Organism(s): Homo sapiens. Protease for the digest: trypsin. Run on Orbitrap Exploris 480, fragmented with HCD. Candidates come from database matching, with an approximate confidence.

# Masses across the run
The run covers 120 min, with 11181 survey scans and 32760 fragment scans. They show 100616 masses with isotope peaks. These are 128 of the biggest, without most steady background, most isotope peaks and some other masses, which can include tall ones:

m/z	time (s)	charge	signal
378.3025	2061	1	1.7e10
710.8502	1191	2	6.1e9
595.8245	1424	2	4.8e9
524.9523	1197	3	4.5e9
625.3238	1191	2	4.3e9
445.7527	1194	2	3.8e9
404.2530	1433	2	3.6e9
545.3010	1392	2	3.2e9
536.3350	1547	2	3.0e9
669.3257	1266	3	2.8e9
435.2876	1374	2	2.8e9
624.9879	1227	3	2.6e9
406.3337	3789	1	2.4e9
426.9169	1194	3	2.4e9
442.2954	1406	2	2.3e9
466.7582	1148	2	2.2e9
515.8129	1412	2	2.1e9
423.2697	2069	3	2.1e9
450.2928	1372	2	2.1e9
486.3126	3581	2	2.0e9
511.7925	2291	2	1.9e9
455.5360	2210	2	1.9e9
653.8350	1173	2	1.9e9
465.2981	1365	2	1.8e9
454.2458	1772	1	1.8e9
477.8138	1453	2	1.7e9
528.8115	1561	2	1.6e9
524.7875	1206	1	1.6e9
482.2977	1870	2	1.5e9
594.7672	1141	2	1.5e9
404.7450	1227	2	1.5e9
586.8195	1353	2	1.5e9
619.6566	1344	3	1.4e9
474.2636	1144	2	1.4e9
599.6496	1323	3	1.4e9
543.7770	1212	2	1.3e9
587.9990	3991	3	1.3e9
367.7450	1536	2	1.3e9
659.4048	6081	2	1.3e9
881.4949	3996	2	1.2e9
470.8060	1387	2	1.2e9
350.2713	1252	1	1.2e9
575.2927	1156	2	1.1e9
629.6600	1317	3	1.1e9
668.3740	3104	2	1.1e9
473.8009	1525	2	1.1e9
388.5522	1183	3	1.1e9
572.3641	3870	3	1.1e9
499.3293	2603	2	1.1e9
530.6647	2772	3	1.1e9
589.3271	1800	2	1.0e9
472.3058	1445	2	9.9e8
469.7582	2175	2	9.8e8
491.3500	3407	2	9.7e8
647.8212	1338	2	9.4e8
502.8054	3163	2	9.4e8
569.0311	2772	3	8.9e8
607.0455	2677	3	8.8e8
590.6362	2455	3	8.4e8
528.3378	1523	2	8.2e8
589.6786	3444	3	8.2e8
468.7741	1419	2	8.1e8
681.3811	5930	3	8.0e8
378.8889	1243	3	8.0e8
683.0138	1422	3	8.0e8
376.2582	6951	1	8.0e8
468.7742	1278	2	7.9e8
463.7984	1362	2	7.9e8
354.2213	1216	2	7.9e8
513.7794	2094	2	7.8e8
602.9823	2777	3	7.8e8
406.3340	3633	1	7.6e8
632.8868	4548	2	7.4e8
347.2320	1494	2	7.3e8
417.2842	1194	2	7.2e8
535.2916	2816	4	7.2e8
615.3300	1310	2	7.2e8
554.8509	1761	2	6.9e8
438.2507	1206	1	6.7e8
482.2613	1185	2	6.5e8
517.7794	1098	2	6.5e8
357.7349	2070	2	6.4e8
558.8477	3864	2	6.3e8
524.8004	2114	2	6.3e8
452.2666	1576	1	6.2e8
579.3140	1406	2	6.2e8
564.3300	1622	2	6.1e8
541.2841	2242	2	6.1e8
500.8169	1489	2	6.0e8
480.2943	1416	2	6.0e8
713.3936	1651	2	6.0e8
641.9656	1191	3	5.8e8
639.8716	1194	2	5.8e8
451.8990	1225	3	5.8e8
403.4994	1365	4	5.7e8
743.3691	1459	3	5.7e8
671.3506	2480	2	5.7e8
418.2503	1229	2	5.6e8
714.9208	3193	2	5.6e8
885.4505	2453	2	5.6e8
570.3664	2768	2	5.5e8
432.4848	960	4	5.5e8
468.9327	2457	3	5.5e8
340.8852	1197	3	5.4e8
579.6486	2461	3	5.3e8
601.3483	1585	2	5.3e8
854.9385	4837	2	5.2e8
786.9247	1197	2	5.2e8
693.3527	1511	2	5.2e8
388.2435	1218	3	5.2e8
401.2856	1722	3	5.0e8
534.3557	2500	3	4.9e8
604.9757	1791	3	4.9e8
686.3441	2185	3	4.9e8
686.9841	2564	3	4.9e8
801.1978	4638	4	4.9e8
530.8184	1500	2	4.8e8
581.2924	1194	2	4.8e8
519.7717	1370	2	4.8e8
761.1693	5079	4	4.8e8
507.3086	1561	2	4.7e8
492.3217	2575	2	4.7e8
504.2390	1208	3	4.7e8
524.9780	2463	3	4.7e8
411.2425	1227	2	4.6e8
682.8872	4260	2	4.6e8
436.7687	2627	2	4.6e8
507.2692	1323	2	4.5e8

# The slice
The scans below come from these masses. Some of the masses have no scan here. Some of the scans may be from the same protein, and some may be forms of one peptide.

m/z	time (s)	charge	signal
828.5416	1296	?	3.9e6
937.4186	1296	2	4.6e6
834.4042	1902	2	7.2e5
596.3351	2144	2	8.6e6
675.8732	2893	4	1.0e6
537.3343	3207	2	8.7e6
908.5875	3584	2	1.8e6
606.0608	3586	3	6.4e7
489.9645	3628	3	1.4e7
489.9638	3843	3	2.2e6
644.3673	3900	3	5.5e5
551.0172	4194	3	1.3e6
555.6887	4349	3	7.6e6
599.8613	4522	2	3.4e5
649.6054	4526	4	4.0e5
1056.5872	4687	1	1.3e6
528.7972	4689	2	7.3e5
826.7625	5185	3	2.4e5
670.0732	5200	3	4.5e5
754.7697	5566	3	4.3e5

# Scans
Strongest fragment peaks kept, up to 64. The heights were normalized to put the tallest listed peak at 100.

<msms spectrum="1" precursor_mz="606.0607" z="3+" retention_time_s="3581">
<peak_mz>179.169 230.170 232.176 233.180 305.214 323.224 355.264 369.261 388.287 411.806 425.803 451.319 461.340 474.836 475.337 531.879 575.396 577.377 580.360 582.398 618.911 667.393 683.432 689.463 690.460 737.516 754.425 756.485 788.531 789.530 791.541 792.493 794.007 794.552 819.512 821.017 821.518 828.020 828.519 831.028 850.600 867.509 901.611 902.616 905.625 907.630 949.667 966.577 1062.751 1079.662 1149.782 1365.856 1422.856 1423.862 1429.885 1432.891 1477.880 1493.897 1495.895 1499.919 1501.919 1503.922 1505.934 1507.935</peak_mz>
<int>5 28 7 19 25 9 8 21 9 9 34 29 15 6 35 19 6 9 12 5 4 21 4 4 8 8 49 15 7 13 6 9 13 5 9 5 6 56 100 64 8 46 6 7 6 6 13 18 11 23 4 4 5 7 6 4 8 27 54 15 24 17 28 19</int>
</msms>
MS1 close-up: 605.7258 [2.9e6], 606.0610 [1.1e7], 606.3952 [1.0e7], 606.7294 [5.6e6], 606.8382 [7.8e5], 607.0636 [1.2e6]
Candidate peptides:
* [TMTpro]-K[TMTpro]LVLSSEK[TMTpro]: 99%
From: Complement C3 (C3, P01024) (or a close relative)
Peak assignments: 305.214 intact tag | 369.261 b1^2 | 425.803 b2^2 | 451.319 y1 | 475.337 b3^2 | 531.879 b4^2 | 575.396 b5^2 | 580.360 y2 | 618.911 b6^2 | 667.393 y3 | 683.432 b7^2 | 737.516 b1 | 754.425 y4 | 850.600 b2 | 867.509 y5 | 949.667 b3 | 966.577 y6 | 1062.751 b4 | 1079.662 y7 | 1149.782 b5 | 1365.856 b7

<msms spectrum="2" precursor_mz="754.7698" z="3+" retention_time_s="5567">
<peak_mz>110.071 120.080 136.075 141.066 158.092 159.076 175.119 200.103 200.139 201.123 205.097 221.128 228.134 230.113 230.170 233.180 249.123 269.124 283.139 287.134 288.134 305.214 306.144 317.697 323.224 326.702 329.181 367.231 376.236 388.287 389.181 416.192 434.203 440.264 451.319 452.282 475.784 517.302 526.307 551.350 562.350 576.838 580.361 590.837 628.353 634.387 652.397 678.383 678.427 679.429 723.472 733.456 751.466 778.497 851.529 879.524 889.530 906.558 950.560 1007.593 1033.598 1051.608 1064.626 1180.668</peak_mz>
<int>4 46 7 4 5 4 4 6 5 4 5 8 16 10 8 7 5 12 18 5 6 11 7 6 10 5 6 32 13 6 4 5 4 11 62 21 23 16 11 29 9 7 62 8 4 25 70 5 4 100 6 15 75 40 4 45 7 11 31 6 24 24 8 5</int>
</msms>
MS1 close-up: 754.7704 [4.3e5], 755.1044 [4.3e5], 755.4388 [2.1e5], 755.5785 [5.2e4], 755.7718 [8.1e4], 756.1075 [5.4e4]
Candidate peptides:
* [TMTpro]-FVTVQATFGTQVVEK[TMTpro]: 99%
From: Complement C3 (C3, P01024)
Peak assignments: 120.080 imm(F) | 141.066 internal GT-18 | 159.076 internal GT | 200.103 internal QA | 200.139 internal VQ-28 | 201.123 internal VT | 205.097 internal FG | 221.128 internal TF-28 | 228.134 internal VQ | 230.113 internal TQ | 249.123 internal TF | 269.124 internal GTQ-18 | 287.134 internal GTQ | 288.134 internal TFG-18 | 305.214 intact tag | 306.144 internal TFG | 329.181 internal TVQ | 434.203 internal FGTQ | 451.319 y1 | 452.282 b1 | 551.350 b2 | 562.350 y2-18 | 580.361 y2 | 634.387 b3-18 | 652.397 b3 | 679.429 y3 | 723.472 a4 | 733.456 b4-18 | 751.466 b4 | 778.497 y4 | 851.529 a5 | 879.524 b5 | 889.530 y5-17 | 906.558 y5 | 950.560 b6 | 1033.598 b7-18 | 1051.608 b7 | 1064.626 y7 | 1180.668 b8-18

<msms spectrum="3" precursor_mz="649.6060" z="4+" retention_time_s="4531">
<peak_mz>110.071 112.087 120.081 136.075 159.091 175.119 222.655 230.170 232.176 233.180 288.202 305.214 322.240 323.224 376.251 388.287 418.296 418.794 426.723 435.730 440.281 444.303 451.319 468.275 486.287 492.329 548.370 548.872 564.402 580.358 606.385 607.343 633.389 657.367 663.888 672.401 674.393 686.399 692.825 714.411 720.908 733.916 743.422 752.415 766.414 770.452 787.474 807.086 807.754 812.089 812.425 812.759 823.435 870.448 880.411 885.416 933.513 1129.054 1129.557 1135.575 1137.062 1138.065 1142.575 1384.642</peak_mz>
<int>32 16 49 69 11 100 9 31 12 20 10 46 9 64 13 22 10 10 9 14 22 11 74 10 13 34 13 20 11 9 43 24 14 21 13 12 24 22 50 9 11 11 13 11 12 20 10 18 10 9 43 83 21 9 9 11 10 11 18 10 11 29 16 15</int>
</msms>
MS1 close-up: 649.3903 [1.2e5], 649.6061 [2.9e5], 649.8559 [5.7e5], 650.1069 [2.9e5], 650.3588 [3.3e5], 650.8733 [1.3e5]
Candidate peptides:
* [TMTpro]-K[TMTpro]VFLDC[Carbamidomethyl]C[Carbamidomethyl]NYITELRR: 99%
From: Complement C3 (C3, P01024)
Peak assignments: 112.087 imm(R-17) | 120.081 imm(F) | 136.075 imm(Y) | 175.119 y1 | 222.655 y3^2 | 305.214 intact tag | 418.794 b2^2 | 444.303 y3 | 492.329 b3^2 | 548.872 b4^2 | 606.385 b5^2 | 657.367 y5-17 | 674.393 y5 | 686.399 b6^2 | 692.825 y10^2 | 766.414 b7^2 | 770.452 y6-17 | 787.474 y6 | 823.435 b8^2 | 880.411 y13^2 | 933.513 y7-17 | 1384.642 y10

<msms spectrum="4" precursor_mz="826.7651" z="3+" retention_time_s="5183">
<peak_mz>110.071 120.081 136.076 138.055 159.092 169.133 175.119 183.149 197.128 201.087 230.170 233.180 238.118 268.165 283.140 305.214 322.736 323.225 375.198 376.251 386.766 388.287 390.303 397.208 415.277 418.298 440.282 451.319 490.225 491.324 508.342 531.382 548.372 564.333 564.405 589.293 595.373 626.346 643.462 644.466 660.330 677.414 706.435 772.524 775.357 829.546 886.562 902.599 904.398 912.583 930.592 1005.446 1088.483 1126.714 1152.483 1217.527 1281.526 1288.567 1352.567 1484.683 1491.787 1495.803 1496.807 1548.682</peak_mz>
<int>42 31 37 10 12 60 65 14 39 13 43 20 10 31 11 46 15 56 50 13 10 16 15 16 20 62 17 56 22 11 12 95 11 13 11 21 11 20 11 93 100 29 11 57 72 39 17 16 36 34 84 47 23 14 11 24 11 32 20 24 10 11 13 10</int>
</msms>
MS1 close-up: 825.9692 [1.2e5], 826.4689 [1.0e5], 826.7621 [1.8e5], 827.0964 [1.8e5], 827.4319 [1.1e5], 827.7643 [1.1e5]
Candidate peptides:
* [TMTpro]-ILLQGTPVAQ[Deamidated]M[Oxidation]TEDAVDAER: 50%
* [TMTpro]-ILLQGTPVAQM[Oxidation]TEDAVDAER with an M+1 precursor: 35%
From: Complement C3 (C3, P01024)
Peak assignments, assuming the first: 169.133 internal PV-28 | 175.119 y1 | 197.128 internal PV | 201.087 internal AQ[Deamidated] | 268.165 internal PVA | 305.214 intact tag | 375.198 y3 | 390.303 a1 | 397.208 internal PVAQ[Deamidated] | 418.298 b1 | 490.225 y4 | 531.382 b2 | 589.293 y5 | 644.466 b3 | 660.330 y6 | 772.524 b4 | 775.357 y7 | 829.546 b5 | 902.599 a6 | 904.398 y8 | 912.583 b6-18 | 930.592 b6 | 1005.446 y9 | 1088.483 y10-64 | 1126.714 b8 | 1152.483 y10 | 1217.527 y11-64 | 1281.526 y11 | 1288.567 y12-64 | 1352.567 y12 | 1484.683 y14-64 | 1548.682 y14

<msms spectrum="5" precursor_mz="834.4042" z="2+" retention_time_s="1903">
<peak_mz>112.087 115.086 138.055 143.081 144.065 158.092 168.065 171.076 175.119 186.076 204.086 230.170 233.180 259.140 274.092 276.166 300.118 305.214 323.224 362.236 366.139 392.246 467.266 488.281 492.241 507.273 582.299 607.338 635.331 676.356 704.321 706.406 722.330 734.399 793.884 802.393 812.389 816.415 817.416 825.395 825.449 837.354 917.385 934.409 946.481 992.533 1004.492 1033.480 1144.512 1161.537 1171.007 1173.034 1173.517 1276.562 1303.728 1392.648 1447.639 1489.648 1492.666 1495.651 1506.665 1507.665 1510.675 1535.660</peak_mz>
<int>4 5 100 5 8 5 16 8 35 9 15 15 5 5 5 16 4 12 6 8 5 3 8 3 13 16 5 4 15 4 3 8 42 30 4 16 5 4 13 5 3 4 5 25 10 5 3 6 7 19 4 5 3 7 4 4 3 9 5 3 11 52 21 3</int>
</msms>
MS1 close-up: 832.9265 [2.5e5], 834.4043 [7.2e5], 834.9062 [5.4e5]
Candidate peptides:
* [TMTpro]-SDQVPDTESETR: 99%
From: Complement C3 (C3, P01024)
Peak assignments: 112.087 imm(R-17) | 158.092 y1-17 | 175.119 y1 | 259.140 y2-17 | 276.166 y2 | 305.214 intact tag | 392.246 b1 | 492.241 y4 | 507.273 b2 | 607.338 a3 | 635.331 b3 | 704.321 y6-18 | 706.406 a4 | 722.330 y6 | 734.399 b4 | 825.395 precursor-18^2 | 837.354 y7 | 917.385 y8-17 | 934.409 y8 | 946.481 b6 | 1033.480 y9 | 1144.512 y10-17 | 1161.537 y10 | 1276.562 y11 | 1392.648 b10

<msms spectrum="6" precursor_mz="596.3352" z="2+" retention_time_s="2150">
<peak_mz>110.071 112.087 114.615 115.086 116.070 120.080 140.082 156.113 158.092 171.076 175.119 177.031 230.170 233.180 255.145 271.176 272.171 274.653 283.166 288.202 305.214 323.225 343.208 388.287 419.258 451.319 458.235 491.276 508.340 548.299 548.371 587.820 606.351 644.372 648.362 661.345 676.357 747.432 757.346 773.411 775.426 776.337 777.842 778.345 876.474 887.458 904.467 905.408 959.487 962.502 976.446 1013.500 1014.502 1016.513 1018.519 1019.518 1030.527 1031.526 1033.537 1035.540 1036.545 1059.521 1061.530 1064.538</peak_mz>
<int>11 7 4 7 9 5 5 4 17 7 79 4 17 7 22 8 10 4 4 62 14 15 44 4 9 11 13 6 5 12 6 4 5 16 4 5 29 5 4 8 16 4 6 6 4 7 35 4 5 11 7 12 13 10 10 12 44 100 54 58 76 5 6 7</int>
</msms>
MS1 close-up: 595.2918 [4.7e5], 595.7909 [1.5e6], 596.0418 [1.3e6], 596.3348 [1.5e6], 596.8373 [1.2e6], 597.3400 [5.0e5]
Candidate peptides:
* [TMTpro]-NEQVEIR: 99%
From: Complement C3 (C3, P01024)
Peak assignments: 112.087 imm(R-17) | 158.092 y1-17 | 175.119 y1 | 271.176 y2-17 | 288.202 y2 | 305.214 intact tag | 419.258 b1 | 548.299 b2 | 587.820 precursor-17^2 | 644.372 y5 | 648.362 a3 | 676.357 b3 | 747.432 a4 | 773.411 y6 | 775.426 b4 | 876.474 a5 | 904.467 b5

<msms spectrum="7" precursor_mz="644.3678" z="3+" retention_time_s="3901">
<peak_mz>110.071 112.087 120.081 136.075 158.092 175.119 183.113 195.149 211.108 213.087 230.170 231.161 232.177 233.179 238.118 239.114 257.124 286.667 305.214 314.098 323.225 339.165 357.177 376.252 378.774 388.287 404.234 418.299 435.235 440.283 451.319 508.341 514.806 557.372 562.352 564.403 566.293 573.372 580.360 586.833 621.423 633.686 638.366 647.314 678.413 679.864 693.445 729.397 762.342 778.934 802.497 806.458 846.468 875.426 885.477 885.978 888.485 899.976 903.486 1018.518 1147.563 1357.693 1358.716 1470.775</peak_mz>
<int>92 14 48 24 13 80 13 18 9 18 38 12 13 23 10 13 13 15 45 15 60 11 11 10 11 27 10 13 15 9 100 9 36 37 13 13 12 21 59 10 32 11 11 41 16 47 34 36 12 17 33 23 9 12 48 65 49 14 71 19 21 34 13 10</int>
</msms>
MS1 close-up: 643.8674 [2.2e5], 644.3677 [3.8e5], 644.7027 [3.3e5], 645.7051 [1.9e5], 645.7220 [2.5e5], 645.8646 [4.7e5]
Candidate peptides:
* [TMTpro]-RIPIEDGSGEVVLSR: 99%
From: Complement C3 (C3, P01024)
Peak assignments: 112.087 imm(R-17) | 158.092 y1-17 | 175.119 y1 | 231.161 b1^2 | 305.214 intact tag | 514.806 b6^2 | 557.372 b2-17 | 573.372 y5 | 586.833 b8^2 | 638.366 precursor-18^3 | 679.864 b10^2 | 729.397 b11^2 | 778.934 b12^2 | 846.468 y8 | 885.477 y9-18 | 903.486 y9 | 1018.518 y10 | 1147.563 y11 | 1357.693 y13 | 1358.716 b10 | 1470.775 y14

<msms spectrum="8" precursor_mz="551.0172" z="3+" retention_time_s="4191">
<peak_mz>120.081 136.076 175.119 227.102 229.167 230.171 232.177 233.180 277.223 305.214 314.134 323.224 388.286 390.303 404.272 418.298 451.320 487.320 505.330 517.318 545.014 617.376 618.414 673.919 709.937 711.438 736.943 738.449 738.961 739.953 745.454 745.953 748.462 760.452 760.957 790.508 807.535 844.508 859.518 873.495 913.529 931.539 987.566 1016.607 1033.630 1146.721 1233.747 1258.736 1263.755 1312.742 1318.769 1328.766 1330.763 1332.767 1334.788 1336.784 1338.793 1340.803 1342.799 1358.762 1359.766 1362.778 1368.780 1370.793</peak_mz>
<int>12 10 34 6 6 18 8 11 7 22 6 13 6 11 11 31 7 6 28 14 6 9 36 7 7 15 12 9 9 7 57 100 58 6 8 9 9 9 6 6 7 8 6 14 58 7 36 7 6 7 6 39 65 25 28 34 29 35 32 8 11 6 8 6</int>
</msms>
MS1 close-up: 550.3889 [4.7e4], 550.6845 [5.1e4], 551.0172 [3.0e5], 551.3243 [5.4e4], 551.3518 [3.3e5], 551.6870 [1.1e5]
Candidate peptides:
* [TMTpro]-ISLPESLK[TMTpro]R: 99%
From: Complement C3 (C3, P01024)
Peak assignments: 175.119 y1 | 305.214 intact tag | 314.134 internal PES | 390.303 a1 | 404.272 y4^2 | 418.298 b1 | 487.320 b2-18 | 505.330 b2 | 517.318 y6^2 | 545.014 precursor-18^3 | 617.376 y8^2 | 618.414 b3 | 738.961 b8^2 | 790.508 y4-17 | 807.535 y4 | 844.508 b5 | 859.518 internal PESLK[TMTpro] | 913.529 b6-18 | 931.539 b6 | 1016.607 y6-17 | 1033.630 y6 | 1146.721 y7 | 1233.747 y8

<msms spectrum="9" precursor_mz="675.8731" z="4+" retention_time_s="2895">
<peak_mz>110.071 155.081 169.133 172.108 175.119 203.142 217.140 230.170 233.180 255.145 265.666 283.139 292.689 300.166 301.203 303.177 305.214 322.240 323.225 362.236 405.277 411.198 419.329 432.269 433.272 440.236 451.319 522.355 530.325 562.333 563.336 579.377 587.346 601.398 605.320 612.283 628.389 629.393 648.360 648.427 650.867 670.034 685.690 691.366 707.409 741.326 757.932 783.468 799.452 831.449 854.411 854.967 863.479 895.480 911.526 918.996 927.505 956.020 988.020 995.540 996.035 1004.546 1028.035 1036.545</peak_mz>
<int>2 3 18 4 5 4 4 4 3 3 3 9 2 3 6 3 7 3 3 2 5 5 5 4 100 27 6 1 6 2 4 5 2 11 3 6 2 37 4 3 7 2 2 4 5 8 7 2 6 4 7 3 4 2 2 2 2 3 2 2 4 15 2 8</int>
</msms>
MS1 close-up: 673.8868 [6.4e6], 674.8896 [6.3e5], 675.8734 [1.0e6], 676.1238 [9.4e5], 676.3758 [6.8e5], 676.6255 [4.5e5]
Candidate peptides:
* [TMTpro]-QPVPGQQM[Oxidation]TLK[TMTpro]IE[Methyl]GDHGAR: 40%
From: Complement C3 (C3, P01024), if the peptide is right
Peak assignments: 110.071 imm(H) | 155.081 internal PG | 175.119 y1 | 283.139 internal PGQ | 303.177 y3 | 305.214 intact tag | 405.277 a1 | 411.198 internal PGQQ | 433.272 b1 | 440.236 y4 | 530.325 b2 | 601.398 a3 | 612.283 y6 | 629.393 b3 | 650.867 y9^2 | 691.366 y16^3 | 707.409 y10^2 | 757.932 y11^2 | 783.468 b5 | 799.452 y12-64^2 | 831.449 y12^2 | 863.479 y13-64^2 | 895.480 y13^2 | 911.526 b6 | 956.020 y15-64^2 | 988.020 y15^2 | 1004.546 y16-64^2 | 1028.035 y16-17^2 | 1036.545 y16^2

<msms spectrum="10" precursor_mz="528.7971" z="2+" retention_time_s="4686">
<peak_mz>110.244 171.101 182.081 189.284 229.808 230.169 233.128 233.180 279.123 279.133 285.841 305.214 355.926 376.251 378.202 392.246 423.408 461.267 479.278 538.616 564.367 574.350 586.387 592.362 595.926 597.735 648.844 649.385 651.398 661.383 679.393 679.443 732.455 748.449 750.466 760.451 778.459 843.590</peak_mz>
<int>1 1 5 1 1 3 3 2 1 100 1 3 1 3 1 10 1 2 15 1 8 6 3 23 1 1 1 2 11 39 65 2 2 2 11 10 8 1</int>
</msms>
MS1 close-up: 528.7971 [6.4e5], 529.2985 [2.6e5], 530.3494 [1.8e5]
Candidate peptides:
* [TMTpro]-SSLSVPY: 99%
From: Complement C3 (C3, P01024)
Peak assignments: 182.081 y1 | 279.133 y2 | 305.214 intact tag | 378.202 y3 | 392.246 b1 | 461.267 b2-18 | 479.278 b2 | 564.367 a3 | 574.350 b3-18 | 592.362 b3 | 651.398 a4 | 661.383 b4-18 | 679.393 b4 | 750.466 a5 | 760.451 b5-18 | 778.459 b5

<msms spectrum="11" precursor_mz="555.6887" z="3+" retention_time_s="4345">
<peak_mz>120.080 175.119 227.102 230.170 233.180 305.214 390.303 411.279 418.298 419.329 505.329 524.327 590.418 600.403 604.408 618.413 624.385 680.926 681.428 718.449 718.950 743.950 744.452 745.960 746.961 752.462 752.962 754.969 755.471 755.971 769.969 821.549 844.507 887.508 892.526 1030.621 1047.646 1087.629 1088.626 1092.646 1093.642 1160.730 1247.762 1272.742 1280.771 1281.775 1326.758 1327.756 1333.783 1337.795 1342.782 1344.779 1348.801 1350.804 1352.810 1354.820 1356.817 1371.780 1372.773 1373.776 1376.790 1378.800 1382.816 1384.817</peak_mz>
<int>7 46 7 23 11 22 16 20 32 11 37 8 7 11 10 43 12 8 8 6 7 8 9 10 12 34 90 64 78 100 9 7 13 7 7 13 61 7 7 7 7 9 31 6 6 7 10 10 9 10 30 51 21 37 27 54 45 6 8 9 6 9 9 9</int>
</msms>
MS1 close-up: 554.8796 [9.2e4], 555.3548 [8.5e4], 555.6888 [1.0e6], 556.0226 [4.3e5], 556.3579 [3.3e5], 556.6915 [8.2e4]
Candidate peptides:
* [TMTpro]-ISLPESLK[TMTpro]R[Methyl]: 35%
From: Complement C3 (C3, P01024), if the peptide is right
Peak assignments: 305.214 intact tag | 390.303 a1 | 411.279 y4^2 | 418.298 b1 | 505.329 b2 | 524.327 y6^2 | 590.418 a3 | 600.403 b3-18 | 604.408 y2-17 | 618.413 b3 | 624.385 y8^2 | 821.549 y4 | 844.507 b5 | 1030.621 y6-17 | 1047.646 y6 | 1160.730 y7 | 1247.762 y8

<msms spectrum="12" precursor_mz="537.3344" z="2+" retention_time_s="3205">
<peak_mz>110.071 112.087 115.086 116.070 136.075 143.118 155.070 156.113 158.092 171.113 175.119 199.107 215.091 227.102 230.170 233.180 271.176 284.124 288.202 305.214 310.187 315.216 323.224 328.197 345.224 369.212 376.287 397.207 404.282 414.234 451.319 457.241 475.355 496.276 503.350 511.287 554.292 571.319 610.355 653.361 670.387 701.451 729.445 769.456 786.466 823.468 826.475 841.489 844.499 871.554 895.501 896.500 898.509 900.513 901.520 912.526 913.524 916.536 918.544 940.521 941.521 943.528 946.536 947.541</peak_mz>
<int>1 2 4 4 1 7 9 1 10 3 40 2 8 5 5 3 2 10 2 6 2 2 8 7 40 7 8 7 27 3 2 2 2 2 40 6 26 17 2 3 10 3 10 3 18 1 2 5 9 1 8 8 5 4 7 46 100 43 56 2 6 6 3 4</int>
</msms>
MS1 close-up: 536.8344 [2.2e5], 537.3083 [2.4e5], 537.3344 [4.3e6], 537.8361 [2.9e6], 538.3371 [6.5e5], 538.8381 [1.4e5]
Candidate peptides:
* [TMTpro]-VVPEGIR: 98%
From: Complement C3 (C3, P01024)
Peak assignments: 112.087 imm(R-17) | 158.092 y1-17 | 175.119 y1 | 271.176 y2-17 | 284.124 internal PEG | 288.202 y2 | 305.214 intact tag | 328.197 y3-17 | 345.224 y3 | 376.287 a1 | 397.207 internal PEGI | 404.282 b1 | 457.241 y4-17 | 475.355 a2 | 503.350 b2 | 554.292 y5-17 | 571.319 y5 | 653.361 y6-17 | 670.387 y6 | 701.451 a4 | 729.445 b4 | 786.466 b5

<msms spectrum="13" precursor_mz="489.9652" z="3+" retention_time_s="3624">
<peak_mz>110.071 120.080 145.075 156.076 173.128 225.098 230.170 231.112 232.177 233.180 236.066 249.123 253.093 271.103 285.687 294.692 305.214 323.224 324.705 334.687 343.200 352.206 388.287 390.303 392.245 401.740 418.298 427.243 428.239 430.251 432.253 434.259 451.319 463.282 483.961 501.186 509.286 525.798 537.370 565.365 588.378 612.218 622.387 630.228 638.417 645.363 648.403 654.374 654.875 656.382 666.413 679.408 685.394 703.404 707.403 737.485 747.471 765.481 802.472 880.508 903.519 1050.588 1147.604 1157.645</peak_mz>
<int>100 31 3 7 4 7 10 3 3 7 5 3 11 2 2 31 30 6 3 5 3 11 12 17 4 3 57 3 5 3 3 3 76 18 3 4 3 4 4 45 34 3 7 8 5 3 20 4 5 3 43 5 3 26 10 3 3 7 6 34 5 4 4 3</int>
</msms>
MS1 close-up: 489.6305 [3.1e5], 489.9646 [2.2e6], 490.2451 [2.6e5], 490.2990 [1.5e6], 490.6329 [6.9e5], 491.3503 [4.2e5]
Candidate peptides:
* [TMTpro]-IFTVN[Deamidated]HK[TMTpro]: 99%
From: Complement C3 (C3, P01024)
Peak assignments: 110.071 imm(H) | 120.080 imm(F) | 225.098 internal N[Deamidated]H-28 | 231.112 internal FT-18 | 249.123 internal FT | 253.093 internal N[Deamidated]H | 294.692 y2^2 | 305.214 intact tag | 352.206 y3^2 | 390.303 a1 | 401.740 y4^2 | 418.298 b1 | 451.319 y1 | 483.961 precursor-18^3 | 509.286 b6^2 | 525.798 y6^2 | 537.370 a2 | 565.365 b2 | 588.378 y2 | 638.417 a3 | 648.403 b3-18 | 666.413 b3 | 685.394 y3-18 | 703.404 y3 | 737.485 a4 | 747.471 b4-18 | 765.481 b4 | 802.472 y4 | 880.508 b5 | 903.519 y5 | 1050.588 y6

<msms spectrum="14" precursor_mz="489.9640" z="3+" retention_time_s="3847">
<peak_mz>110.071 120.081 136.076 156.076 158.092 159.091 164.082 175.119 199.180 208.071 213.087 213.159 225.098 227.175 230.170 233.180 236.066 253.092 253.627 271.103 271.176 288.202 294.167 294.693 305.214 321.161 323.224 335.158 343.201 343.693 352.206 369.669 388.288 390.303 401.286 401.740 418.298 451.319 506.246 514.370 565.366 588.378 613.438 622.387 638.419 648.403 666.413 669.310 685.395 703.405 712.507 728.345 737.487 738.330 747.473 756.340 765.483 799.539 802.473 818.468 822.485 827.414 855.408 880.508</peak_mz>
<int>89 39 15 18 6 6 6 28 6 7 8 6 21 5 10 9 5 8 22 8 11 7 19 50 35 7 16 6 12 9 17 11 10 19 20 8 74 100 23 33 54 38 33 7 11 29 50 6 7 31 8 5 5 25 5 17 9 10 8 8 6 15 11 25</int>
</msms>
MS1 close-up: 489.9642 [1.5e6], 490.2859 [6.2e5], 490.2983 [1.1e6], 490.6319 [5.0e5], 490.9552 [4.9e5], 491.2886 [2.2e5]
The same precursor as scan 13, but 4 min later. Shared peaks include scan 13's b5, y1, y2, y2^2, y3, y3^2, y4 and y4^2.
Candidate peptides:
* [TMTpro]-IFTVN[Deamidated]HK[TMTpro]: 99%
From: Complement C3 (C3, P01024)
Peak assignments: 110.071 imm(H) | 120.081 imm(F) | 225.098 internal N[Deamidated]H-28 | 253.092 internal N[Deamidated]H | 294.693 y2^2 | 305.214 intact tag | 343.693 y3-17^2 | 352.206 y3^2 | 390.303 a1 | 401.740 y4^2 | 418.298 b1 | 451.319 y1 | 565.366 b2 | 588.378 y2 | 638.419 a3 | 648.403 b3-18 | 666.413 b3 | 685.395 y3-18 | 703.405 y3 | 737.487 a4 | 747.473 b4-18 | 765.483 b4 | 802.473 y4 | 880.508 b5

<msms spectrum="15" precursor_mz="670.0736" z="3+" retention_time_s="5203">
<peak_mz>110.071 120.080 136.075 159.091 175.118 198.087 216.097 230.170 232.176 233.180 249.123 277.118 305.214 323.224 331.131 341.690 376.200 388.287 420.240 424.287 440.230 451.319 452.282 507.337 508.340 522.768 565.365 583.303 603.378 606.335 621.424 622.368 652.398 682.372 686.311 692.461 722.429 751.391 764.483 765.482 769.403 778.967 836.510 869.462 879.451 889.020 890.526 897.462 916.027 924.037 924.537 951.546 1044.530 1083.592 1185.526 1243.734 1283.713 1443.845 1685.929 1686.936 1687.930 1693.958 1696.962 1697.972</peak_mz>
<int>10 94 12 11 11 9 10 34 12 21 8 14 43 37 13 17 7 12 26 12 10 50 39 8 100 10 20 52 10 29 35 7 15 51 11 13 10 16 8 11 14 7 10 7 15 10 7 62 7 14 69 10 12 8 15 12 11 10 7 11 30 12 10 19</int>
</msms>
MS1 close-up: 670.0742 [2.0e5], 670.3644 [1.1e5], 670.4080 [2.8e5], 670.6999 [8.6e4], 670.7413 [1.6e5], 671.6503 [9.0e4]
Candidate peptides:
* [TMTpro]-FISLGEACK[TMTpro]K[TMTpro]: 99%
From: Complement C3 (C3, P01024)
Peak assignments: 120.080 imm(F) | 305.214 intact tag | 424.287 a1 | 451.319 y1 | 452.282 b1 | 565.365 b2 | 622.368 y6^2 | 652.398 b3 | 722.429 y8^2 | 765.482 b4 | 778.967 y9^2 | 951.546 b6 | 1243.734 y6 | 1443.845 y8

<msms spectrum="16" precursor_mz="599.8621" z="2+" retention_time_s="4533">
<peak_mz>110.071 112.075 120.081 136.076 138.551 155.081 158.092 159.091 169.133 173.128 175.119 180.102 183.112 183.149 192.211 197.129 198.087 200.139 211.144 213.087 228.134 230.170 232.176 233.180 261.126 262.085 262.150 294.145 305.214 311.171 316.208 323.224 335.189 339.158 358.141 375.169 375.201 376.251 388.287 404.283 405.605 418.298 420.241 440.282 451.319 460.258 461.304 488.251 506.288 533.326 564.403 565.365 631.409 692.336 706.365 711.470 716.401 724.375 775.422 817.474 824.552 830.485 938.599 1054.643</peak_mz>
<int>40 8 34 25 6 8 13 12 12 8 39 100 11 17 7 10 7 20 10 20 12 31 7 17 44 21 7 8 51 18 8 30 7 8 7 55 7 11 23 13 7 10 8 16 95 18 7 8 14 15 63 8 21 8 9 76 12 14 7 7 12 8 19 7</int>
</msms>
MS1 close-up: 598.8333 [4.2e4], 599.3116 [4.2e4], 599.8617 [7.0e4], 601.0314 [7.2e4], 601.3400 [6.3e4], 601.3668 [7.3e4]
Candidate peptides:
* LM[Oxidation]NIFLK[TMTpro]: 99%
From: Complement C3 (C3, P01024)
Peak assignments: 120.081 imm(F) | 197.129 b2-64 | 261.126 b2 | 305.214 intact tag | 311.171 b3-64 | 358.141 b3-17 | 375.169 b3 | 375.201 internal NIF | 451.319 y1 | 460.258 a4 | 488.251 b4 | 564.403 y2 | 711.470 y3 | 824.552 y4 | 938.599 y5

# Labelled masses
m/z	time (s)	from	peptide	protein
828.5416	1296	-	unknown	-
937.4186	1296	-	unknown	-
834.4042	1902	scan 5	[TMTpro]-SDQVPDTESETR	C3
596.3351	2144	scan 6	[TMTpro]-NEQVEIR	C3
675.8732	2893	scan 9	[TMTpro]-QPVPGQQM[Oxidation]TLK[TMTpro]IE[Methyl]GDHGAR (only a guess)	C3, if the peptide is right
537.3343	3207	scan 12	[TMTpro]-VVPEGIR	C3
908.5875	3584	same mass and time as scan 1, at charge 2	[TMTpro]-K[TMTpro]LVLSSEK[TMTpro]	C3 (or a close relative)
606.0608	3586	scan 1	[TMTpro]-K[TMTpro]LVLSSEK[TMTpro]	C3 (or a close relative)
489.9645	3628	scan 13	[TMTpro]-IFTVN[Deamidated]HK[TMTpro]	C3
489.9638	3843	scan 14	[TMTpro]-IFTVN[Deamidated]HK[TMTpro]	C3
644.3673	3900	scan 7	[TMTpro]-RIPIEDGSGEVVLSR	C3
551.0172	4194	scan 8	[TMTpro]-ISLPESLK[TMTpro]R	C3
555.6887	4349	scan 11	[TMTpro]-ISLPESLK[TMTpro]R[Methyl] (only a guess)	C3, if the peptide is right
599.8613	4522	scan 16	LM[Oxidation]NIFLK[TMTpro]	C3
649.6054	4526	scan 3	[TMTpro]-K[TMTpro]VFLDC[Carbamidomethyl]C[Carbamidomethyl]NYITELRR	C3
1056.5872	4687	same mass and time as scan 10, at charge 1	[TMTpro]-SSLSVPY	C3
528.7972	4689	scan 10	[TMTpro]-SSLSVPY	C3
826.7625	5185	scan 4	[TMTpro]-ILLQGTPVAQ[Deamidated]M[Oxidation]TEDAVDAER (uncertain)	C3
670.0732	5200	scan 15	[TMTpro]-FISLGEACK[TMTpro]K[TMTpro]	C3
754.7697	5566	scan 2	[TMTpro]-FVTVQATFGTQVVEK[TMTpro]	C3

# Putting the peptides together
- Scans 1, 2, 3, 4, 5, 6, 7, 8, 10, 12, 13, 14, 15 and 16: 13 peptides of Complement C3 (C3, P01024). These scans cover residues 66-73, 105-119, 149-155, 282-304, 713-736, 790-796, 842-848, 892-898, 931-937 and 968-999 of its 1663 residues. 1 of the peptides could also come from a close relative. Scans 9 and 11 may belong here too.